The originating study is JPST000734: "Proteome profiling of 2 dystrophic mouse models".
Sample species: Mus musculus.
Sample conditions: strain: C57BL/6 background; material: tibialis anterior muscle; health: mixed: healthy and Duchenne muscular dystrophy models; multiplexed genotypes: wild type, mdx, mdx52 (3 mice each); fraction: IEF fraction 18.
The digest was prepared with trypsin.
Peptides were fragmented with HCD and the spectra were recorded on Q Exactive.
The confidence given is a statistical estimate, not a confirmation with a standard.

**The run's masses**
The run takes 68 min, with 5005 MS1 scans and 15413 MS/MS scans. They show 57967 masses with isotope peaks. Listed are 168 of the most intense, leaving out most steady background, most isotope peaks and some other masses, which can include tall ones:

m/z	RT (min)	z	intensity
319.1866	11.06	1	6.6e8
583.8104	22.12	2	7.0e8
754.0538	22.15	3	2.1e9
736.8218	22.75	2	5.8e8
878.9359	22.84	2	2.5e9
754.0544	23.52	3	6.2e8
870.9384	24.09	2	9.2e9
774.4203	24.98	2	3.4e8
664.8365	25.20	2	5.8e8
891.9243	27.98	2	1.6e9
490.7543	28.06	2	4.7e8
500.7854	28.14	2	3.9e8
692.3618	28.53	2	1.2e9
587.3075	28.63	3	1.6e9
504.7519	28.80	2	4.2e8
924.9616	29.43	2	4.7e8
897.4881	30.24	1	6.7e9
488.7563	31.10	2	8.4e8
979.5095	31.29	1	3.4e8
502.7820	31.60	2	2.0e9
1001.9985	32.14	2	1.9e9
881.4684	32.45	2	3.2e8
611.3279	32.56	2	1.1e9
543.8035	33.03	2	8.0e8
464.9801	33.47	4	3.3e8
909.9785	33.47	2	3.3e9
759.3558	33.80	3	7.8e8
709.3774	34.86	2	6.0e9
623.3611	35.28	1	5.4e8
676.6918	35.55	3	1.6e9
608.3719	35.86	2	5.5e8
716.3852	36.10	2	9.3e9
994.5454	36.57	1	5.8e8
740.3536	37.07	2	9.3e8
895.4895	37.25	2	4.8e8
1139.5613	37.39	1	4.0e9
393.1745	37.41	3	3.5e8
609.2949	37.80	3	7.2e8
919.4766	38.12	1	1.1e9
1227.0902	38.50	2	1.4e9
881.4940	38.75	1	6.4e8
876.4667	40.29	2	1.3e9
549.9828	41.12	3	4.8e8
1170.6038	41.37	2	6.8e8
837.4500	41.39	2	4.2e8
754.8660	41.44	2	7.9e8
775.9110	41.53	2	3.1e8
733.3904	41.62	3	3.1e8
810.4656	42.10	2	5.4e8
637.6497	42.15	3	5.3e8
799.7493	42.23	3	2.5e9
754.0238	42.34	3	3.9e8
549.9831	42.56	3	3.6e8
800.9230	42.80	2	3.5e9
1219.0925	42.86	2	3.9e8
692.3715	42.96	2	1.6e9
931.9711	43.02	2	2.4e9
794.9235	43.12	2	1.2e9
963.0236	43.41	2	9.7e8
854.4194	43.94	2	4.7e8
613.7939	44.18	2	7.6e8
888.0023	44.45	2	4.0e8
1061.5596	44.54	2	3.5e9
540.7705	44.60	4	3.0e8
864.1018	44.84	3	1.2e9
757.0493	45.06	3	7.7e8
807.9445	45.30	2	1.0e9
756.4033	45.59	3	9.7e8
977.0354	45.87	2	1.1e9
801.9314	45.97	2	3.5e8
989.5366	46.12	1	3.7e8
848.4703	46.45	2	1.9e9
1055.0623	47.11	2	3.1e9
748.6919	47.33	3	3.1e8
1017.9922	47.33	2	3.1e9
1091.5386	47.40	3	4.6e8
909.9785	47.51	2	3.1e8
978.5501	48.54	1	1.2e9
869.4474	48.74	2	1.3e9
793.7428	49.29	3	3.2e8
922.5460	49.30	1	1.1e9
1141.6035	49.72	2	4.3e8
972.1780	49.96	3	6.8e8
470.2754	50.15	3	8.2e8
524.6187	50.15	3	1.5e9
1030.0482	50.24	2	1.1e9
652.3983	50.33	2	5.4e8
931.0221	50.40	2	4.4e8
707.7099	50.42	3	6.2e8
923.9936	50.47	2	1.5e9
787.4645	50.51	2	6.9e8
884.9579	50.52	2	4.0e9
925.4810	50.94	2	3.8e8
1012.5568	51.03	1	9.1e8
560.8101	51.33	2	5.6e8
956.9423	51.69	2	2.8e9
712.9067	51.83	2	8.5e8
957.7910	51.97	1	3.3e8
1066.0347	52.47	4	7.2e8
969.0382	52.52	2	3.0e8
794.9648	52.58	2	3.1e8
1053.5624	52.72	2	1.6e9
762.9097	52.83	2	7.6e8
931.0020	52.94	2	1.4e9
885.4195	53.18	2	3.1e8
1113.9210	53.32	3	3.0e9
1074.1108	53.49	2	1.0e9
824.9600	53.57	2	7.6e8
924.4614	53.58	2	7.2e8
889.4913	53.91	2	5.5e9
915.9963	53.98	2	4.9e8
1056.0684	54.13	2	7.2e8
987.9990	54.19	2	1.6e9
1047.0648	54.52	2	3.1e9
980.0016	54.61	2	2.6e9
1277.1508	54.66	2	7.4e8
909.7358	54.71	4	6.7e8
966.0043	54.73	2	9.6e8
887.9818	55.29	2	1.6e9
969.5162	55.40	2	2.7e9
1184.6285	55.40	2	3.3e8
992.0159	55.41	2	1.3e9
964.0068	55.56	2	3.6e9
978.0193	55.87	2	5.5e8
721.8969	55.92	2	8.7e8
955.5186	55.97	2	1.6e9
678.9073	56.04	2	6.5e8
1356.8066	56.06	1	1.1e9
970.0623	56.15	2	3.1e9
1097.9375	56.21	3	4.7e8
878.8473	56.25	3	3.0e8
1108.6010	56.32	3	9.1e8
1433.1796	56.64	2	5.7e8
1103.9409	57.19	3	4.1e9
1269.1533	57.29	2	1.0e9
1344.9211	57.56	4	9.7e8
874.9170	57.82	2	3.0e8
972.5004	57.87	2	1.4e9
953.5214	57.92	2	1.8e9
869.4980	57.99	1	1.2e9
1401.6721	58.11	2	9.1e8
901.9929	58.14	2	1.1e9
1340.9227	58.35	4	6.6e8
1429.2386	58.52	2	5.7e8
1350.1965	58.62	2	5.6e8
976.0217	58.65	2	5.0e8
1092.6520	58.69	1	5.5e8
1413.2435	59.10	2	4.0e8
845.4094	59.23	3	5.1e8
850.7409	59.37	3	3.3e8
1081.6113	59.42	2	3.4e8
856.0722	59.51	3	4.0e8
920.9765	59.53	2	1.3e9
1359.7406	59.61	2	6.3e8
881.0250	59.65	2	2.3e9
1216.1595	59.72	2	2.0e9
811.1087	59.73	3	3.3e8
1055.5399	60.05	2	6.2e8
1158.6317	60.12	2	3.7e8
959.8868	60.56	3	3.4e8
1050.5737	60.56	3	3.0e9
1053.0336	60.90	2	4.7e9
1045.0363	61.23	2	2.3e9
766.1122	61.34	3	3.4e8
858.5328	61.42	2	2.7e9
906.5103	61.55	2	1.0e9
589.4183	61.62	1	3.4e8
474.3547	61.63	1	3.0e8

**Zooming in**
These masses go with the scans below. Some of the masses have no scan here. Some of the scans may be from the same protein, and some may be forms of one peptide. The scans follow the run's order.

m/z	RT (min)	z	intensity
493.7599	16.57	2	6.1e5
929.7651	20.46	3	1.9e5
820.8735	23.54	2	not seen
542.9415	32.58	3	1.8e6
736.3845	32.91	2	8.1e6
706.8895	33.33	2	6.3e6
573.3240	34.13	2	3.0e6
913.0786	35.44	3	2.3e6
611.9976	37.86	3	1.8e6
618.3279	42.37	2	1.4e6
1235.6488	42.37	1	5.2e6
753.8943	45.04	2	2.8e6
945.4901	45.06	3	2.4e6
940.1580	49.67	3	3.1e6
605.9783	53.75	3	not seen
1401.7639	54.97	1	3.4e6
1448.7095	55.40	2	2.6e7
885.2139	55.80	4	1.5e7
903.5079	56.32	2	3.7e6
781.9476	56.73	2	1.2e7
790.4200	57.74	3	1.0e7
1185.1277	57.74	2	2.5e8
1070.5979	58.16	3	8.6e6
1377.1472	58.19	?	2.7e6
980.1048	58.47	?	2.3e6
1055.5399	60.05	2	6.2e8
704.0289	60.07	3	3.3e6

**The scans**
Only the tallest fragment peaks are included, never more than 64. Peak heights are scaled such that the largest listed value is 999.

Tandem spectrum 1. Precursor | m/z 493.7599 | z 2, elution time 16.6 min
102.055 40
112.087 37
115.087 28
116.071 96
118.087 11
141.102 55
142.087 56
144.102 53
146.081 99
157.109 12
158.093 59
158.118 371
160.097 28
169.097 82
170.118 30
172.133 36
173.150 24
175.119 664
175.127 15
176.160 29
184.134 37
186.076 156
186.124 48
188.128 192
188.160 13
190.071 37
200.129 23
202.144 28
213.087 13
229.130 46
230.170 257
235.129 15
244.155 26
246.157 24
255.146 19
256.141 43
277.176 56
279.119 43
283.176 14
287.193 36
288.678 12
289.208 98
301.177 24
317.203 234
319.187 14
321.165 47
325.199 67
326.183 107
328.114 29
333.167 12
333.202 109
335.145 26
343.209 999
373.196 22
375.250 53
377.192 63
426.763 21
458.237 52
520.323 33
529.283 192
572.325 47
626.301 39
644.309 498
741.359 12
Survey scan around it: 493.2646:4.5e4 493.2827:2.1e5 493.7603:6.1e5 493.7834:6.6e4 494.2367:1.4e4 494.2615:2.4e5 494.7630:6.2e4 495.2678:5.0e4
Matches:
1) (tmt)-SPDDPAR [98%]
From: Beta-enolase (Eno3, P21550)
Labelled peaks:
y1 175.119
y2 246.157
y3 343.209
y4 458.237
b1 317.203
b3 529.283
b4 644.309
b5 741.359
y1-H2O 157.109
y1-NH3 158.093
y2-NH3 229.130
y3-H2O 325.199
y3-NH3 326.183
b4-H2O 626.301
a1 289.208
int. PA-CO 141.102
int. PA 169.097
int. PD 213.087
int. PDD 328.114
R-NH3 immonium 112.087
intact tag 230.170

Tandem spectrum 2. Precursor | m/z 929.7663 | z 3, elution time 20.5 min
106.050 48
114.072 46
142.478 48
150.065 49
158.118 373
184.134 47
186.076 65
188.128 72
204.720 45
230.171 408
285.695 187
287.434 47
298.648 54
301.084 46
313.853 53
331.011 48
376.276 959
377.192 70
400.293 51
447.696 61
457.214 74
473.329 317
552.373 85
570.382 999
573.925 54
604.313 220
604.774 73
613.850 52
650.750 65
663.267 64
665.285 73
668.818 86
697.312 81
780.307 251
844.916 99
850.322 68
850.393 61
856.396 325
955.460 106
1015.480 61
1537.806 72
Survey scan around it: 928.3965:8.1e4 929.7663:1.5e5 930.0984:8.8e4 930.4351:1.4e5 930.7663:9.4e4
Matches:
1) (tmt)-TGSEHN(deam)GPM(ox)DGQSGSETSPDPPK(tmt) [75%]
2) (tmt)-TGSEHN(deam)GP(ox)MDGQSGSETSPDPPK(tmt) [10%]
The fragments leave the site open.
From: Heat shock 70 kDa protein 4L (Hspa4l, P48722)
Labelled peaks (first sequence):
y1 376.276
y2 473.329
y3 570.382
y3++ 285.695
b4 604.313
b6 856.396
b7++ 457.214
b11++ 665.285
y3-H2O 552.373
intact tag 230.171

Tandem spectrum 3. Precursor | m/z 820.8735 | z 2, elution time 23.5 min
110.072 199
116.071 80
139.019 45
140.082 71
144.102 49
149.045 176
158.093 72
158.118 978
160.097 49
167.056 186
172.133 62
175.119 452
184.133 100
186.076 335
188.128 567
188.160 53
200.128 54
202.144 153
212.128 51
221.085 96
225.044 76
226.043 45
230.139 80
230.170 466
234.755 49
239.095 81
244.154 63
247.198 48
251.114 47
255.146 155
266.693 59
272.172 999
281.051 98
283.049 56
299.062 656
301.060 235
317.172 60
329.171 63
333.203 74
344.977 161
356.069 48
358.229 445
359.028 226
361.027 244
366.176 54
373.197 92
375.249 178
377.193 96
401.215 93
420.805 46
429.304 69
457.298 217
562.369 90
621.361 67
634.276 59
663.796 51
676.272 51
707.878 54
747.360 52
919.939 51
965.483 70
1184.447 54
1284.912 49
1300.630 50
Matches:
1) (tmt)-QVYSEEC(cam)DEPR [99%]
From: Nebulin-related-anchoring protein (Nrap, Q80XB4)
Labelled peaks:
y1 175.119
y2 272.172
y3 401.215
y5 676.272
y9 1184.447
b1 358.229
b2 457.298
b6 965.483
y1-NH3 158.093
y2-NH3 255.146
a2 429.304
intact tag 230.170

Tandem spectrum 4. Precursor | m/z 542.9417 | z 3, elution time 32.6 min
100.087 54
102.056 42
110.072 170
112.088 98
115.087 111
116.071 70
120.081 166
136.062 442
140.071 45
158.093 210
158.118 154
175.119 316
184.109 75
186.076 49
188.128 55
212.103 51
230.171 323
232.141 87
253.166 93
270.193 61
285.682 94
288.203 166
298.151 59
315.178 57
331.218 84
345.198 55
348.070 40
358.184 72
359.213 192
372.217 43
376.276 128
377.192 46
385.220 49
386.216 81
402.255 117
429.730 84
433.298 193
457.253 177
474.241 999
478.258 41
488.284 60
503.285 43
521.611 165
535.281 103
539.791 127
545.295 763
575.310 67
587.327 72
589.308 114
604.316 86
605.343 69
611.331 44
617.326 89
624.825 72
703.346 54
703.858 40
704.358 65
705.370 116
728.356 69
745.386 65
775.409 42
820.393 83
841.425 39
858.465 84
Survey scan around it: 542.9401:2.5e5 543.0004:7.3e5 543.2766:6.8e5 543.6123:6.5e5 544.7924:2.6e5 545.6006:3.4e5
Matches:
1) (tmt)-EDLRDTFAAM(ox)GR [99%]
From: Myosin regulatory light chain 11 (Myl11, P97457)
Labelled peaks:
y1 175.119
y2 232.141
b1 359.213
b2 474.241
b3 587.327
b4++ 372.217
b5++ 429.730
b8++ 589.308
b9++ 624.825
y1-NH3 158.093
y3-CH4SO 315.178
y4-CH4SO 386.216
y5-CH4SO 457.253
y7-CH4SO 705.370
y8-CH4SO 820.393
b5-NH3 841.425
a1 331.218
parent-CH4SO+++ 521.611
int. DLR 385.220
E immonium 102.056
R-NH3 immonium 112.088
F immonium 120.081
intact tag 230.171

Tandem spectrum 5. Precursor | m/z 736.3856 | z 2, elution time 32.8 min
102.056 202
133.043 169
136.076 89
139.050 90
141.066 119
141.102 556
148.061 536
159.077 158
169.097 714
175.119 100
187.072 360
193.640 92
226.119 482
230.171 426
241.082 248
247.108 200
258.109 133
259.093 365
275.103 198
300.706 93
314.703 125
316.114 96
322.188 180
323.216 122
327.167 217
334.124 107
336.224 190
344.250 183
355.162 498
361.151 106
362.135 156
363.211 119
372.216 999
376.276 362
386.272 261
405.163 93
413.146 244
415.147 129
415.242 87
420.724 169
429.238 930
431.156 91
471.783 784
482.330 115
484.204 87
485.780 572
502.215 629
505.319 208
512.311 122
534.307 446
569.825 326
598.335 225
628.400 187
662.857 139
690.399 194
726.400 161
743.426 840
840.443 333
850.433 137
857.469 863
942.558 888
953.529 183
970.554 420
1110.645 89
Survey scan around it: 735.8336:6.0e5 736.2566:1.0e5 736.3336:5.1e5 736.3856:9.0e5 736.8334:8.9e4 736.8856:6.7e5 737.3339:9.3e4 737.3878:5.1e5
Matches:
1) (tmt)-RIEDNLPAGEE [99%]
From: Trafficking protein particle complex subunit 3 (Trappc3, O55013)
Labelled peaks:
y1 148.061
y3 334.124
y4 405.163
y5 502.215
b1 386.272
b3 628.400
b4 743.426
b5 857.469
b5++ 429.238
b6 970.554
b6++ 485.780
b7++ 534.307
b8++ 569.825
b9++ 598.335
b10++ 662.857
y2-H2O 259.093
y3-H2O 316.114
y5-H2O 484.204
b2-NH3 482.330
b4-NH3 726.400
b5-NH3 840.443
b5-NH3++ 420.724
b6-NH3 953.529
a6 942.558
int. PA-CO 141.102
int. GE-CO 159.077
int. PA 169.097
int. GE 187.072
int. PAG 226.119
int. AGE 258.109
int. PAGE 355.162
E immonium 102.056
intact tag 230.171

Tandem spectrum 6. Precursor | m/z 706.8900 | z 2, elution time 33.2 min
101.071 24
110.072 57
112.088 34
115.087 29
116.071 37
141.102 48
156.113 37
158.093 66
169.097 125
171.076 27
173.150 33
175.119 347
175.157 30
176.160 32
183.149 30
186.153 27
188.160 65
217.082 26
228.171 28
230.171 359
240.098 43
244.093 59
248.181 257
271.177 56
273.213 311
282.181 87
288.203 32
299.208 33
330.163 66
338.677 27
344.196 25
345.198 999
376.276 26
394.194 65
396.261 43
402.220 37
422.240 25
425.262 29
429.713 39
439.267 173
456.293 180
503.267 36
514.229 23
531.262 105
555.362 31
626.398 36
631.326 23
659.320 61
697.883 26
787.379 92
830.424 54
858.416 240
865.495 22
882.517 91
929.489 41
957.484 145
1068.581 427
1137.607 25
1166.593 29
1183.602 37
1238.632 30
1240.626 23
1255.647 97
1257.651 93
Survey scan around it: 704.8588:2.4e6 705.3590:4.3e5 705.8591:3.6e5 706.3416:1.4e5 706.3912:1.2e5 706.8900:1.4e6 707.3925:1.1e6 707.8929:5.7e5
Matches:
1) (tmt)-N(deam)GEQQAVPALR [99%]
From: Protein disulfide-isomerase A5 (Pdia5, Q921X9)
Labelled peaks:
y1 175.119
y2 288.203
y4 456.293
y5 555.362
y6 626.398
y8 882.517
y10 1068.581
b1 345.198
b2 402.220
b3 531.262
b4 659.320
b5 787.379
b6 858.416
b7 957.484
y1-NH3 158.093
y2-NH3 271.177
y4-NH3 439.267
y8-NH3 865.495
a3 503.267
a4 631.326
a6 830.424
a7 929.489
parent-H2O++ 697.883
int. PA-CO 141.102
int. PA 169.097
int. PAL 282.181
Q immonium 101.071
R-NH3 immonium 112.088
intact tag 230.171

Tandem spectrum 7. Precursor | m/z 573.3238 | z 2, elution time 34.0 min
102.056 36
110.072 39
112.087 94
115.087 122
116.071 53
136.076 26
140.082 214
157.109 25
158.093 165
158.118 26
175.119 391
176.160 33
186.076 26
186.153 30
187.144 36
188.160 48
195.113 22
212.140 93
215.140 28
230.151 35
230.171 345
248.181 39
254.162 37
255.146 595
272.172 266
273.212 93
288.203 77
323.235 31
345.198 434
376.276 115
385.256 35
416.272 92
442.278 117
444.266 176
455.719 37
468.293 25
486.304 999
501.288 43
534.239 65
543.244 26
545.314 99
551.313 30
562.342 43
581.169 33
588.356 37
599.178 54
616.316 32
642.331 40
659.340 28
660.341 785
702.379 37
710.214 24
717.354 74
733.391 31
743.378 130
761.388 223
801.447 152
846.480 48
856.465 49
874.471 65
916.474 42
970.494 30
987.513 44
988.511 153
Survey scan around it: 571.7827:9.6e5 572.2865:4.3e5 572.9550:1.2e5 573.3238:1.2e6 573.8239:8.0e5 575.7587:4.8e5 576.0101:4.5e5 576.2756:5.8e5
Matches:
1) (tmt)-DVTDTLPR [99%]
From: Cytochrome b5 reductase 4 (Cyb5r4, Q3TDX8)
Labelled peaks:
y1 175.119
y2 272.172
y3 385.256
y4 486.304
y6 702.379
y7 801.447
b1 345.198
b2 444.266
b3 545.314
b4 660.341
b5 761.388
b6 874.471
y1-H2O 157.109
y1-NH3 158.093
y2-H2O 254.162
y2-NH3 255.146
y4-H2O 468.293
b4-H2O 642.331
b5-H2O 743.378
b6-H2O 856.465
a2 416.272
a5 733.391
a6 846.480
int. TL-CO 187.144
int. TL 215.140
R-NH3 immonium 112.087
intact tag 230.171

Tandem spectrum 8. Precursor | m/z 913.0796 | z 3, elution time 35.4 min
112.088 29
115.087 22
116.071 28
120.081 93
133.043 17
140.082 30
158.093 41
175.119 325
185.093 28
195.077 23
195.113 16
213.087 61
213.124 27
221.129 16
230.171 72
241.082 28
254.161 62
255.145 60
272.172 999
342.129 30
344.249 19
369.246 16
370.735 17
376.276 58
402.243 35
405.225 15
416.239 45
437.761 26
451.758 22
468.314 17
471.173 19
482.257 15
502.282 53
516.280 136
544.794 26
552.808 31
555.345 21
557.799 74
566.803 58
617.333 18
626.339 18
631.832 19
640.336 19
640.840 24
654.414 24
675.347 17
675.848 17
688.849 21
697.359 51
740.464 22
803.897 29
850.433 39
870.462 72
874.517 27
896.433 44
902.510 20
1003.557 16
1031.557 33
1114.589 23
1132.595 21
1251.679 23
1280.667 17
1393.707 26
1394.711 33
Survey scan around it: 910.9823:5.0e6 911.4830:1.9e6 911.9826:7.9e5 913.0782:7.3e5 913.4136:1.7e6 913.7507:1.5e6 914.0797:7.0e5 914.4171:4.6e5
Matches:
1) (tmt)-RVSVC(cam)AETFNPDEEEEDNDPR [90%]
From: cAMP-dependent protein kinase type II-alpha regulatory subunit (Prkar2a, P12367)
Labelled peaks:
y1 175.119
y2 272.172
b5++ 416.239
b6 902.510
b6++ 451.758
b7 1031.557
b7++ 516.280
b8 1132.595
b8++ 566.803
b9++ 640.336
b10 1393.707
b10++ 697.359
y1-NH3 158.093
y2-H2O 254.161
y2-NH3 255.145
b2-NH3 468.314
b3-NH3 555.345
b4-NH3 654.414
b8-H2O 1114.589
b8-H2O++ 557.799
b10-NH3++ 688.849
a6 874.517
a7 1003.557
int. PD-CO 185.093
int. PD 213.087
int. PDE 342.129
int. PDEE 471.173
R-NH3 immonium 112.088
F immonium 120.081
C(cam) immonium 133.043
intact tag 230.171
b9++ isotope 640.840
b10 isotope 1394.711

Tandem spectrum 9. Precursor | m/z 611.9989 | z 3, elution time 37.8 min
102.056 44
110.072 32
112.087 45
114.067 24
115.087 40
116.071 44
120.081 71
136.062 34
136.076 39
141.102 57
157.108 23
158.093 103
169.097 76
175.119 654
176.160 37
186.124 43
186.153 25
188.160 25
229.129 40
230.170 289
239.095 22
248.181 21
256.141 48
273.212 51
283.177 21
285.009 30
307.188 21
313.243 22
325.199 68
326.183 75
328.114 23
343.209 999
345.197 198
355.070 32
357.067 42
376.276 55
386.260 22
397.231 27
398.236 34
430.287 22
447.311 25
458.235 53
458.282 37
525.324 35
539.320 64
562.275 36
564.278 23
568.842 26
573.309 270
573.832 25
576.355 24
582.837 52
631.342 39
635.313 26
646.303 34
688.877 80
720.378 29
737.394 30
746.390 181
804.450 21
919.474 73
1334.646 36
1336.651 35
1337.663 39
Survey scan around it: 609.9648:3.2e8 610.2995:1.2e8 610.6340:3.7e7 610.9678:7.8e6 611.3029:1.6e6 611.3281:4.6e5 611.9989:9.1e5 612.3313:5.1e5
Against scan 1, this peptide measures about 847.47 Da heavier. Recurring here: that scan's y1, y3 and y4.
Matches:
1) (tmt)-DLDFK(tmt)SPDDPAR [99%]
From: Beta-enolase (Eno3, P21550)
Labelled peaks:
y1 175.119
y3 343.209
y4 458.235
y9++ 631.342
b1 345.197
b2 458.282
b3 573.309
b4 720.378
b5++ 539.320
b6++ 582.837
b8++ 688.877
b9++ 746.390
y1-H2O 157.108
y1-NH3 158.093
y2-NH3 229.129
y3-H2O 325.199
y3-NH3 326.183
b6-H2O++ 573.832
a2 430.287
int. PA-CO 141.102
int. PA 169.097
int. PDD 328.114
R-NH3 immonium 112.087
F immonium 120.081
intact tag 230.170

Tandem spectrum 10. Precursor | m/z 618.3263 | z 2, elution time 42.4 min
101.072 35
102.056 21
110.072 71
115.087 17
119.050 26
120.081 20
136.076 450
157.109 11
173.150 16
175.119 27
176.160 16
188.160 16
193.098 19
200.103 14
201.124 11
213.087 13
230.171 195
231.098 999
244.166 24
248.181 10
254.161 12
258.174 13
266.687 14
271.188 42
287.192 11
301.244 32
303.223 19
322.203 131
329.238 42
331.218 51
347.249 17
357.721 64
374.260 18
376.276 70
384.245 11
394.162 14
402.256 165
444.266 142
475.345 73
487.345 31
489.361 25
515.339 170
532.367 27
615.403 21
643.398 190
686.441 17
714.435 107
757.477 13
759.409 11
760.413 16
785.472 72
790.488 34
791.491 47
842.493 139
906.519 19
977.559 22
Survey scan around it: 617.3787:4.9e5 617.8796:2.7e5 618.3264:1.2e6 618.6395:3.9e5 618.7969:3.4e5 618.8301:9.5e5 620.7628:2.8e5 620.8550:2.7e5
Matches:
1) (tmt)-TAIQAAGYPD [99%]
From: Beta-enolase (Eno3, P21550)
Labelled peaks:
y2 231.098
y3 394.162
b1 331.218
b2 402.256
b3 515.339
b4 643.398
b5 714.435
b6 785.472
b7 842.493
y2-H2O 213.087
b2-H2O 384.245
a1 303.223
a2 374.260
a3 487.345
a4 615.403
a5 686.441
a6 757.477
int. QA 200.103
Q immonium 101.072
Y immonium 136.076
intact tag 230.171

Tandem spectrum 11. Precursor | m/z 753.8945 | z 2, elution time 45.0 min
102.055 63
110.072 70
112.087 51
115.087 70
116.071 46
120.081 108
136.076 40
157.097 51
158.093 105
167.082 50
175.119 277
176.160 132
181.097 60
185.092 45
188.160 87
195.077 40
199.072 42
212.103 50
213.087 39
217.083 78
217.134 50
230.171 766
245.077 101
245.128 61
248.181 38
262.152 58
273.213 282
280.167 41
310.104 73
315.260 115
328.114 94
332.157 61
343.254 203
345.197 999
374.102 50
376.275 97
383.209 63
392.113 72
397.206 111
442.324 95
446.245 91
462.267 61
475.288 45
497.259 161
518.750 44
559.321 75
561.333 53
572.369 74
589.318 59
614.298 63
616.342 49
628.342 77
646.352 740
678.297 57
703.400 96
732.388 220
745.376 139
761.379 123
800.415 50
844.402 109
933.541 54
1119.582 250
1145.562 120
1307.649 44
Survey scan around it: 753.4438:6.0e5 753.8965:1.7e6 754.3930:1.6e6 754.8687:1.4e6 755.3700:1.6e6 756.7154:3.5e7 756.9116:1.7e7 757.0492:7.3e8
Matches:
1) (tmt)-DPFRDSPLSSR at M+1 [90%]
From: Heat shock protein beta-8 (Hspb8, Q9JK92)
Labelled peaks:
y1 175.119
y2 262.152
y4 462.267
y5 559.321
y5++ 280.167
y6 646.352
y7 761.379
b1 345.197
b3 589.318
y1-NH3 158.093
y2-NH3 245.128
y3-NH3 332.157
y6-H2O 628.342
R-NH3 immonium 112.087
F immonium 120.081
intact tag 230.171

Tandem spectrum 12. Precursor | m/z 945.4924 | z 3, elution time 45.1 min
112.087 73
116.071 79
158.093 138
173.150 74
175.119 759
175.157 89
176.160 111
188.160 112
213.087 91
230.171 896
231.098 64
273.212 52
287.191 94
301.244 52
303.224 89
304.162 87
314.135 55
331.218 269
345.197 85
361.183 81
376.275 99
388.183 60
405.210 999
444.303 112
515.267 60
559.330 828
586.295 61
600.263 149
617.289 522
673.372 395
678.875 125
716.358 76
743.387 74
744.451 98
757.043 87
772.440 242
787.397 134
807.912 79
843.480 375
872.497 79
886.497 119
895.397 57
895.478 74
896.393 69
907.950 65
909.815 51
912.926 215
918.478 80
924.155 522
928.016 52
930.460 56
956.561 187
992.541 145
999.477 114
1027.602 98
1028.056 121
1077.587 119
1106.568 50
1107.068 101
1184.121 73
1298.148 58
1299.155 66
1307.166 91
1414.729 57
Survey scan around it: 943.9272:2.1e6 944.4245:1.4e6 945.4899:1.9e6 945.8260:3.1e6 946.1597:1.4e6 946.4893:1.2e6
Matches:
1) (tmt)-TLDNVAIAEEEK(tmt)M(ox)EAVPDTER [99%]
From: (E3-independent) E2 ubiquitin-conjugating enzyme UBE2O (Ube2o, Q6ZPJ3)
Labelled peaks:
y1 175.119
y2 304.162
y3 405.210
y5 617.289
y6 716.358
y7 787.397
b1 331.218
b2 444.303
b3 559.330
b4 673.372
b5 772.440
b6 843.480
b7 956.561
b8 1027.602
b11 1414.729
b12++ 886.497
y1-NH3 158.093
y3-NH3 388.183
y5-NH3 600.263
y9-CH4SO 999.477
a1 303.224
a5 744.451
parent-CH4SO+++ 924.155
int. PD 213.087
int. TE 231.098
int. PDT 314.135
R-NH3 immonium 112.087
intact tag 230.171

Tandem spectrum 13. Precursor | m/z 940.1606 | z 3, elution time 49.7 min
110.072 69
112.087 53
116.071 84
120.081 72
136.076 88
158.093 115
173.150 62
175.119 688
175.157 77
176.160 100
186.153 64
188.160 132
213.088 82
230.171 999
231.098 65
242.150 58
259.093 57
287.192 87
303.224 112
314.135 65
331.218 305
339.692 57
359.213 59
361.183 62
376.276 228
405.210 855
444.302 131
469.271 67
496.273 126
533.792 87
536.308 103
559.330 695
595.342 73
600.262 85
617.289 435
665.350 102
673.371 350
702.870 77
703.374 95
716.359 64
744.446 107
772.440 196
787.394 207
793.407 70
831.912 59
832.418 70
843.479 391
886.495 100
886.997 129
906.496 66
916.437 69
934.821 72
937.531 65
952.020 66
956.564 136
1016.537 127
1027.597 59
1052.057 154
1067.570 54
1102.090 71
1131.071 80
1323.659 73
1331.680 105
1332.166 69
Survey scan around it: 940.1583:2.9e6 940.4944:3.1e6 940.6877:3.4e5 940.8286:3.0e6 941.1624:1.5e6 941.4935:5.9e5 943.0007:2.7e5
Relative to scan 12, the neutral mass is about 16.00 Da lighter. Recurring here: scan 12's b7, b8, b12++, y1, y3, y5, y6 and y7.
Matches:
1) (tmt)-TLDNVAIAEEEK(tmt)MEAVPDTER [99%]
From: (E3-independent) E2 ubiquitin-conjugating enzyme UBE2O (Ube2o, Q6ZPJ3)
Labelled peaks:
y1 175.119
y3 405.210
y5 617.289
y6 716.359
y7 787.394
y8 916.437
y10++ 702.870
y12++ 831.912
b1 331.218
b2 444.302
b3 559.330
b4 673.371
b5 772.440
b6 843.479
b7 956.564
b8 1027.597
b12++ 886.495
b13++ 952.020
b14++ 1016.537
b15++ 1052.057
y1-NH3 158.093
y5-NH3 600.262
a1 303.224
a5 744.446
int. PD 213.088
int. TE 231.098
int. EE 259.093
int. PDT 314.135
R-NH3 immonium 112.087
intact tag 230.171
y10++ isotope 703.374
y12++ isotope 832.418
b12++ isotope 886.997

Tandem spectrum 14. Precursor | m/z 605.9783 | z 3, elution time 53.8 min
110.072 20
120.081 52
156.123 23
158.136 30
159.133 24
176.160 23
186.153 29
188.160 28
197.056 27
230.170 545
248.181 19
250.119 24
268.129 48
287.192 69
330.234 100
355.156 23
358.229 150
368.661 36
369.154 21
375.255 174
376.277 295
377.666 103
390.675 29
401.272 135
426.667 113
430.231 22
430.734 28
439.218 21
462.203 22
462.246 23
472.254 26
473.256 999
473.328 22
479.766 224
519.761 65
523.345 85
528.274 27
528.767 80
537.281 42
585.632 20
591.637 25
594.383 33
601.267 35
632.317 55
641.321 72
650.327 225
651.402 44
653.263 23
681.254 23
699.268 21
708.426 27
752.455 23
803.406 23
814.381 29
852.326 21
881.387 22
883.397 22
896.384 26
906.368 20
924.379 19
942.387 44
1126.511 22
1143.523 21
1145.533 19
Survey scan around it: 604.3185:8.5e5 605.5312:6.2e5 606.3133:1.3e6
Matches:
1) (tmt)-GADPEDVITGAFK(tmt), carrying a calcium ion in place of two protons (+37.947 Da) at an undetermined site [90%]
From: Myosin regulatory light chain 11 (Myl11, P97457)
Labelled peaks:
y1 376.277
y2 523.345
y3 594.383
y4 651.402
y5 752.455
b1 287.192
b2 358.229
b3 473.256
b6 852.326
a2 330.234
F immonium 120.081
intact tag 230.170

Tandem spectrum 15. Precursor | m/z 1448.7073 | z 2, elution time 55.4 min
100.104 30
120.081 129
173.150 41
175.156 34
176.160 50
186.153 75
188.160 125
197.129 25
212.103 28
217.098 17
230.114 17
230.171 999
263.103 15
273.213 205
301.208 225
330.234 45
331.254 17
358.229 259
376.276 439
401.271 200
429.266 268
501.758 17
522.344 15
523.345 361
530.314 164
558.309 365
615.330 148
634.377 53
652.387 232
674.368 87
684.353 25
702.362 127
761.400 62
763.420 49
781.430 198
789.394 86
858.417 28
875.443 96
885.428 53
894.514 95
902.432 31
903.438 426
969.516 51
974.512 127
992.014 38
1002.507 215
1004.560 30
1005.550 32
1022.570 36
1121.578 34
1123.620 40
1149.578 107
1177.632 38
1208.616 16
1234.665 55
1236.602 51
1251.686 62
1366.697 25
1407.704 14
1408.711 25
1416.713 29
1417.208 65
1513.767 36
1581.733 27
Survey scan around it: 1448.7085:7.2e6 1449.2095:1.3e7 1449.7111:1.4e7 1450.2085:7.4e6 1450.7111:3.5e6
Matches:
1) (tmt)-AGAEGSSNVFSM(ox)FDQTQIQ(deam)EFK(tmt) [99%]
From: Myosin regulatory light chain 11 (Myl11, P97457)
Labelled peaks:
y1 376.276
y2 523.345
y3 652.387
y4 781.430
y5 894.514
y6 1022.570
y7 1123.620
y8 1251.686
y9 1366.697
y10 1513.767
b1 301.208
b2 358.229
b3 429.266
b4 558.309
b5 615.330
b6 702.362
b7 789.394
b8 903.438
b9 1002.507
b10 1149.578
b11 1236.602
y3-H2O 634.377
y4-H2O 763.420
y6-H2O 1004.560
y6-NH3 1005.550
b6-H2O 684.353
b8-H2O 885.428
b14-CH4SO 1581.733
a1 273.213
a2 330.234
a3 401.271
a4 530.314
a6 674.368
a7 761.400
a8 875.443
a9 974.512
a10 1121.578
a11 1208.616
parent-CH4SO++ 1416.713
int. QT-H2O 212.103
int. QT 230.114
int. FD 263.103
F immonium 120.081
intact tag 230.171
parent-CH4SO++ isotope 1417.208

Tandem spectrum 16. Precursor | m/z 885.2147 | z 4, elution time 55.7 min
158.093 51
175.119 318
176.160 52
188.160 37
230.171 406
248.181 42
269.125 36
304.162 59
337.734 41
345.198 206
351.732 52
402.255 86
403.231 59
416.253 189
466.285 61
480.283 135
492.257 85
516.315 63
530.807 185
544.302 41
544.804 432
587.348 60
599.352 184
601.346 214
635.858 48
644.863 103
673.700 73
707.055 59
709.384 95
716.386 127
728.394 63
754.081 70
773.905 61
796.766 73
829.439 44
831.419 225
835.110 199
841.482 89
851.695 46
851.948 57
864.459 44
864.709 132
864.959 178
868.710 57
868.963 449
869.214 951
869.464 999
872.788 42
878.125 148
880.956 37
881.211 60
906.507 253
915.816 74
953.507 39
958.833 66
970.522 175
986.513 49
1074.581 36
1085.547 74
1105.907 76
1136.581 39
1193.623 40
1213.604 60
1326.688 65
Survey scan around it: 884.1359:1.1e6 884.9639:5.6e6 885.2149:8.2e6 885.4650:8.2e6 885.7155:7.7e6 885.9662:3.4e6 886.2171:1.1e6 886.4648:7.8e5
Matches:
1) (tmt)-DK(tmt)EQELSEEDK(tmt)QLQDELEM(ox)LVER at M+1 [98%]
From: 26S proteasome non-ATPase regulatory subunit 2 (Psmd2, Q8VDM4)
Labelled peaks:
y1 175.119
y2 304.162
y3 403.231
y4 516.315
b1 345.198
b2++ 351.732
b3++ 416.253
b4++ 480.283
b5++ 544.804
b6++ 601.346
b7++ 644.863
b8++ 709.384
b9++ 773.905
b10++ 831.419
b11+++ 673.700
b12+++ 716.386
b13+++ 754.081
b14+++ 796.766
b15+++ 835.110
b16+++ 878.125
b17+++ 915.816
b18+++ 958.833
y1-NH3 158.093
y5-CH4SO 599.352
y6-CH4SO 728.394
y7-CH4SO 841.482
y8-CH4SO 970.522
y9-CH4SO 1085.547
y10-CH4SO 1213.604
y11-CH4SO 1326.688
b7-H2O++ 635.858
parent-CH4SO++++ 868.963
intact tag 230.171
parent-CH4SO++++ isotope 869.214
parent-CH4SO++++ 2nd isotope 869.464

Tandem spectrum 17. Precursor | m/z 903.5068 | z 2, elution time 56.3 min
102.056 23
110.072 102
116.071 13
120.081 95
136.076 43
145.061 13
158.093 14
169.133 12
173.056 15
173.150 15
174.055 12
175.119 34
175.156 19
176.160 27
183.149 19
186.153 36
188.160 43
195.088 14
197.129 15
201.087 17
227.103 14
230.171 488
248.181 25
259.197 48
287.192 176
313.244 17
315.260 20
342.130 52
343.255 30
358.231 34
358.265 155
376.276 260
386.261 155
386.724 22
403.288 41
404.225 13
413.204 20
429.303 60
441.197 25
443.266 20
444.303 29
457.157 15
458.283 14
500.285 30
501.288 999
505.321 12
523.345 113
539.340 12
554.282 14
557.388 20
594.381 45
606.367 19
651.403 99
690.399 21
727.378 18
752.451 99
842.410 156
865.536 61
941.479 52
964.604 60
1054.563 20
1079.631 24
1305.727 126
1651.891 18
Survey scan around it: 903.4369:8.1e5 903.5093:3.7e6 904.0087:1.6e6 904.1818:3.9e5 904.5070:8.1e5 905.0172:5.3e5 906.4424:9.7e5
Matches: unknown

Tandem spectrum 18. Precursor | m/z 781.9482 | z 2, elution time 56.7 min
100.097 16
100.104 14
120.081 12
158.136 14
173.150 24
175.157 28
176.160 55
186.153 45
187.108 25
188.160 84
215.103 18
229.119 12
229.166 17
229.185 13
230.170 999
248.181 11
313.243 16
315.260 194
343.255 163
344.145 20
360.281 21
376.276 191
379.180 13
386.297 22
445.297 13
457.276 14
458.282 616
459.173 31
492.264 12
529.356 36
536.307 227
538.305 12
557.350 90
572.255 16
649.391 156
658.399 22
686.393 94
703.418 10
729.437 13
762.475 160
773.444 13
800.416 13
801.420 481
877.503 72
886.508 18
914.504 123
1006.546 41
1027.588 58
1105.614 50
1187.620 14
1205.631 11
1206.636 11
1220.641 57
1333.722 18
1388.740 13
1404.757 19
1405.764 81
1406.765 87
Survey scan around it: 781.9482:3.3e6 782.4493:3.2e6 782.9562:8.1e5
Matches:
1) (tmt)-IDVEDILC(cam)K(tmt) [99%]
From: TBC1 domain family member 15 (Tbc1d15, Q9CXF4)
Labelled peaks:
y1 376.276
y2 536.307
y3 649.391
y4 762.475
y5 877.503
y6 1006.546
y7 1105.614
y8 1220.641
b1 343.255
b2 458.282
b3 557.350
b4 686.393
b5 801.420
b6 914.504
b7 1027.588
b8 1187.620
a1 315.260
a3 529.356
a4 658.399
a6 886.508
int. DV-CO 187.108
int. DV 215.103
int. VE 229.119
int. DVE 344.145
int. DVED 459.173
intact tag 230.170

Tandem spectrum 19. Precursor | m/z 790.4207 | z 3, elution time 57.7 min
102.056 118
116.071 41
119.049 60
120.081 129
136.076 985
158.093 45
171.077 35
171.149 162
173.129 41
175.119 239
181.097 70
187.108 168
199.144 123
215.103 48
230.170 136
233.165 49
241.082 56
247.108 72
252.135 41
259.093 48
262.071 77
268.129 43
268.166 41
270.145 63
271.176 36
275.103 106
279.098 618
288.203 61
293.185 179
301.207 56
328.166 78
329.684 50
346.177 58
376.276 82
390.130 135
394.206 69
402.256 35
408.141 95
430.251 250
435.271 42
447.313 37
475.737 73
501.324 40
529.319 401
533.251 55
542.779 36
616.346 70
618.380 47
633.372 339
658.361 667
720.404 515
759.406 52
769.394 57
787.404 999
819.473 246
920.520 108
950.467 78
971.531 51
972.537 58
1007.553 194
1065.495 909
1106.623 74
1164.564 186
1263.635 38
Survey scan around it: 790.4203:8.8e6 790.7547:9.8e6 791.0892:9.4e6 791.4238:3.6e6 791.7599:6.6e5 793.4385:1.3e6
Matches:
1) (tmt)-AEVEEYDVVVSTVSPTFIR [99%]
From: Dehydrogenase/reductase SDR family member 7C (Dhrs7c, Q8CHS7)
Labelled peaks:
y1 175.119
y2 288.203
y3 435.271
y5 633.372
y6 720.404
y7 819.473
y8 920.520
y9 1007.553
y10 1106.623
b1 301.207
b2 430.251
b3 529.319
b4 658.361
b5 787.404
b6 950.467
b7 1065.495
b8 1164.564
b9 1263.635
y1-NH3 158.093
y2-NH3 271.176
y5-NH3 616.346
b5-H2O 769.394
a2 402.256
a3 501.324
a5 759.406
int. VV-CO 171.149
int. VS 187.108
int. VV 199.144
int. DV 215.103
int. EE-H2O 241.082
int. EE 259.093
int. YD 279.098
int. PTF-H2O 328.166
int. PTF 346.177
int. EYD-H2O 390.130
int. EYD 408.141
E immonium 102.056
F immonium 120.081
Y immonium 136.076
intact tag 230.170

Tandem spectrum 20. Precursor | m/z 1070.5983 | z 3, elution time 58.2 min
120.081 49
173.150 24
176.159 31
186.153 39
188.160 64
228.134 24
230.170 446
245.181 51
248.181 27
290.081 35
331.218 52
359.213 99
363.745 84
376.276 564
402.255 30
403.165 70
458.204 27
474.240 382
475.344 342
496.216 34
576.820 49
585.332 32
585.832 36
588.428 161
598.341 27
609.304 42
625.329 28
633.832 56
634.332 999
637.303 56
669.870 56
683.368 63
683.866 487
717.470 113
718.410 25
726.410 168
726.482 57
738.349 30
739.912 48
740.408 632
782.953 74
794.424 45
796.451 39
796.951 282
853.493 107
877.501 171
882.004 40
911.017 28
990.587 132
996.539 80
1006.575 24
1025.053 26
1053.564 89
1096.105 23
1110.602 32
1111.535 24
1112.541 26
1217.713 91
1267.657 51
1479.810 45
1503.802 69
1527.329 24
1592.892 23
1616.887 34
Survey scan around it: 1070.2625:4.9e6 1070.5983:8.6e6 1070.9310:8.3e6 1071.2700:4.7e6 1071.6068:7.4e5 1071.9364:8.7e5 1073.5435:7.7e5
Matches:
1) (tmt)-EDYTGK(tmt)DVLILGGGDGGILC(cam)EIVK(tmt) at M+1 [99%]
From: Spermine synthase (Sms, P97355)
Labelled peaks:
y1 376.276
y2 475.344
y3 588.428
y4 717.470
y5 877.501
y6 990.587
y9 1217.713
y13 1503.802
y14 1616.887
b1 359.213
b2 474.240
b3 637.303
b4 738.349
b6++ 576.820
b7 1267.657
b7++ 634.332
b8++ 683.866
b9 1479.810
b9++ 740.408
b10 1592.892
b10++ 796.951
b11++ 853.493
b12++ 882.004
b15++ 996.539
b16++ 1025.053
b17++ 1053.564
b7-H2O++ 625.329
a1 331.218
a3 609.304
int. LGG 228.134
int. C(cam)E 290.081
int. LC(cam)E 403.165
intact tag 230.170

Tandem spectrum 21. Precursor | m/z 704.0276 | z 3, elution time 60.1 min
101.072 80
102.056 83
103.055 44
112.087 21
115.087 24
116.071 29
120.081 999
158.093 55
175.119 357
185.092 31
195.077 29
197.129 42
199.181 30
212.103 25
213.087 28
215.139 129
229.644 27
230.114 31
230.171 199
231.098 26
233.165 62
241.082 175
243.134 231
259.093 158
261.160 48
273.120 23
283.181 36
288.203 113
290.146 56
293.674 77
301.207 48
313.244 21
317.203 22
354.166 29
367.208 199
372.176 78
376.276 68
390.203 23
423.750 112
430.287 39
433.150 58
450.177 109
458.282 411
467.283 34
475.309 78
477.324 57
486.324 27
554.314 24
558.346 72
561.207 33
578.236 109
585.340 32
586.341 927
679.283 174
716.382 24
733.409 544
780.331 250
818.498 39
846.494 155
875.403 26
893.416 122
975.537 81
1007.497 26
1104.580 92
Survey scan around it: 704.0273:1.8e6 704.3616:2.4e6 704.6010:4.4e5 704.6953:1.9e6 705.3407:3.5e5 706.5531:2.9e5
Matches:
1) (tmt)-K(succ)QFLEELLTTQC(cam)DR [90%]
From: Myosin regulatory light chain 11 (Myl11, P97457)
Labelled peaks:
y1 175.119
y2 290.146
y3 450.177
y4 578.236
y5 679.283
y6 780.331
y7 893.416
b1 458.282
b1++ 229.644
b2 586.341
b2++ 293.674
b3 733.409
b3++ 367.208
b4 846.494
b4++ 423.750
b5 975.537
b6 1104.580
y1-NH3 158.093
y2-NH3 273.120
y3-NH3 433.150
y4-NH3 561.207
y7-H2O 875.403
b3-NH3 716.382
a1 430.287
a2 558.346
a4 818.498
int. LT-H2O 197.129
int. TQ-H2O 212.103
int. LT 215.139
int. TQ 230.114
int. EE-CO 231.098
int. FL-CO 233.165
int. EE-H2O 241.082
int. LE 243.134
int. EE 259.093
int. FL 261.160
int. LEE-H2O 354.166
int. LEE 372.176
int. FLE 390.203
Q immonium 101.072
E immonium 102.056
R-NH3 immonium 112.087
F immonium 120.081
intact tag 230.171

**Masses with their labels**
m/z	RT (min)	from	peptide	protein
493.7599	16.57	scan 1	(tmt)-SPDDPAR	Eno3
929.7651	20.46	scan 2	(tmt)-TGSEHN(deam)GPM(ox)DGQSGSETSPDPPK(tmt) (site uncertain)	Hspa4l
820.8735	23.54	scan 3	(tmt)-QVYSEEC(cam)DEPR	Nrap
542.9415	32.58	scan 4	(tmt)-EDLRDTFAAM(ox)GR	Myl11
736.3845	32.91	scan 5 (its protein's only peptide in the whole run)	(tmt)-RIEDNLPAGEE	Trappc3 (rests on one peptide)
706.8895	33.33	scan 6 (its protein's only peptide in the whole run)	(tmt)-N(deam)GEQQAVPALR	Pdia5 (rests on one peptide)
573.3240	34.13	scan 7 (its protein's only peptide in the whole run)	(tmt)-DVTDTLPR	Cyb5r4 (rests on one peptide)
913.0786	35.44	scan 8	(tmt)-RVSVC(cam)AETFNPDEEEEDNDPR	Prkar2a
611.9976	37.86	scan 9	(tmt)-DLDFK(tmt)SPDDPAR	Eno3
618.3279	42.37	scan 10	(tmt)-TAIQAAGYPD	Eno3
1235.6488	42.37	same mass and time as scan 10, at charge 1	(tmt)-TAIQAAGYPD	Eno3
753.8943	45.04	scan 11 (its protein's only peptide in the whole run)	(tmt)-DPFRDSPLSSR at M+1	Hspb8 (rests on one peptide)
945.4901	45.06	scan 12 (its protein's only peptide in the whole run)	(tmt)-TLDNVAIAEEEK(tmt)M(ox)EAVPDTER	Ube2o (rests on one peptide)
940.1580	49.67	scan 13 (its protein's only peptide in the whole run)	(tmt)-TLDNVAIAEEEK(tmt)MEAVPDTER	Ube2o (rests on one peptide)
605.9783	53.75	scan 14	(tmt)-GADPEDVITGAFK(tmt) and a calcium ion in place of two protons (+37.947 Da), position not fixed by the fragments	Myl11
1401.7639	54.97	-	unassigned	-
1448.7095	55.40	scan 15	(tmt)-AGAEGSSNVFSM(ox)FDQTQIQ(deam)EFK(tmt)	Myl11
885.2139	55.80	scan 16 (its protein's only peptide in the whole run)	(tmt)-DK(tmt)EQELSEEDK(tmt)QLQDELEM(ox)LVER at M+1	Psmd2 (rests on one peptide)
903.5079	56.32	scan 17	unassigned	-
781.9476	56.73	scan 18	(tmt)-IDVEDILC(cam)K(tmt)	Tbc1d15
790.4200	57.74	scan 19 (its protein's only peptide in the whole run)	(tmt)-AEVEEYDVVVSTVSPTFIR	Dhrs7c (rests on one peptide)
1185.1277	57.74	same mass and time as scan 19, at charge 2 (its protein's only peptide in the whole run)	(tmt)-AEVEEYDVVVSTVSPTFIR	Dhrs7c (rests on one peptide)
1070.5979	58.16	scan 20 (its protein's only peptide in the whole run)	(tmt)-EDYTGK(tmt)DVLILGGGDGGILC(cam)EIVK(tmt) at M+1	Sms (rests on one peptide)
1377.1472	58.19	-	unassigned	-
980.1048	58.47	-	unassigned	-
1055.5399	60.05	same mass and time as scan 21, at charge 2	(tmt)-K(succ)QFLEELLTTQC(cam)DR	Myl11
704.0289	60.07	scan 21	(tmt)-K(succ)QFLEELLTTQC(cam)DR	Myl11

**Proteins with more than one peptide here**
- Scans 1, 9 and 10: 3 peptides of Beta-enolase (Eno3, P21550). These scans cover residues 229-238 and 258-269 of its 434 residues.
- Scans 4, 14, 15 and 21: 4 peptides of Myosin regulatory light chain 11 (Myl11, P97457). These scans cover residues 10-31, 48-59, 93-105 and 117-130 of its 169 residues.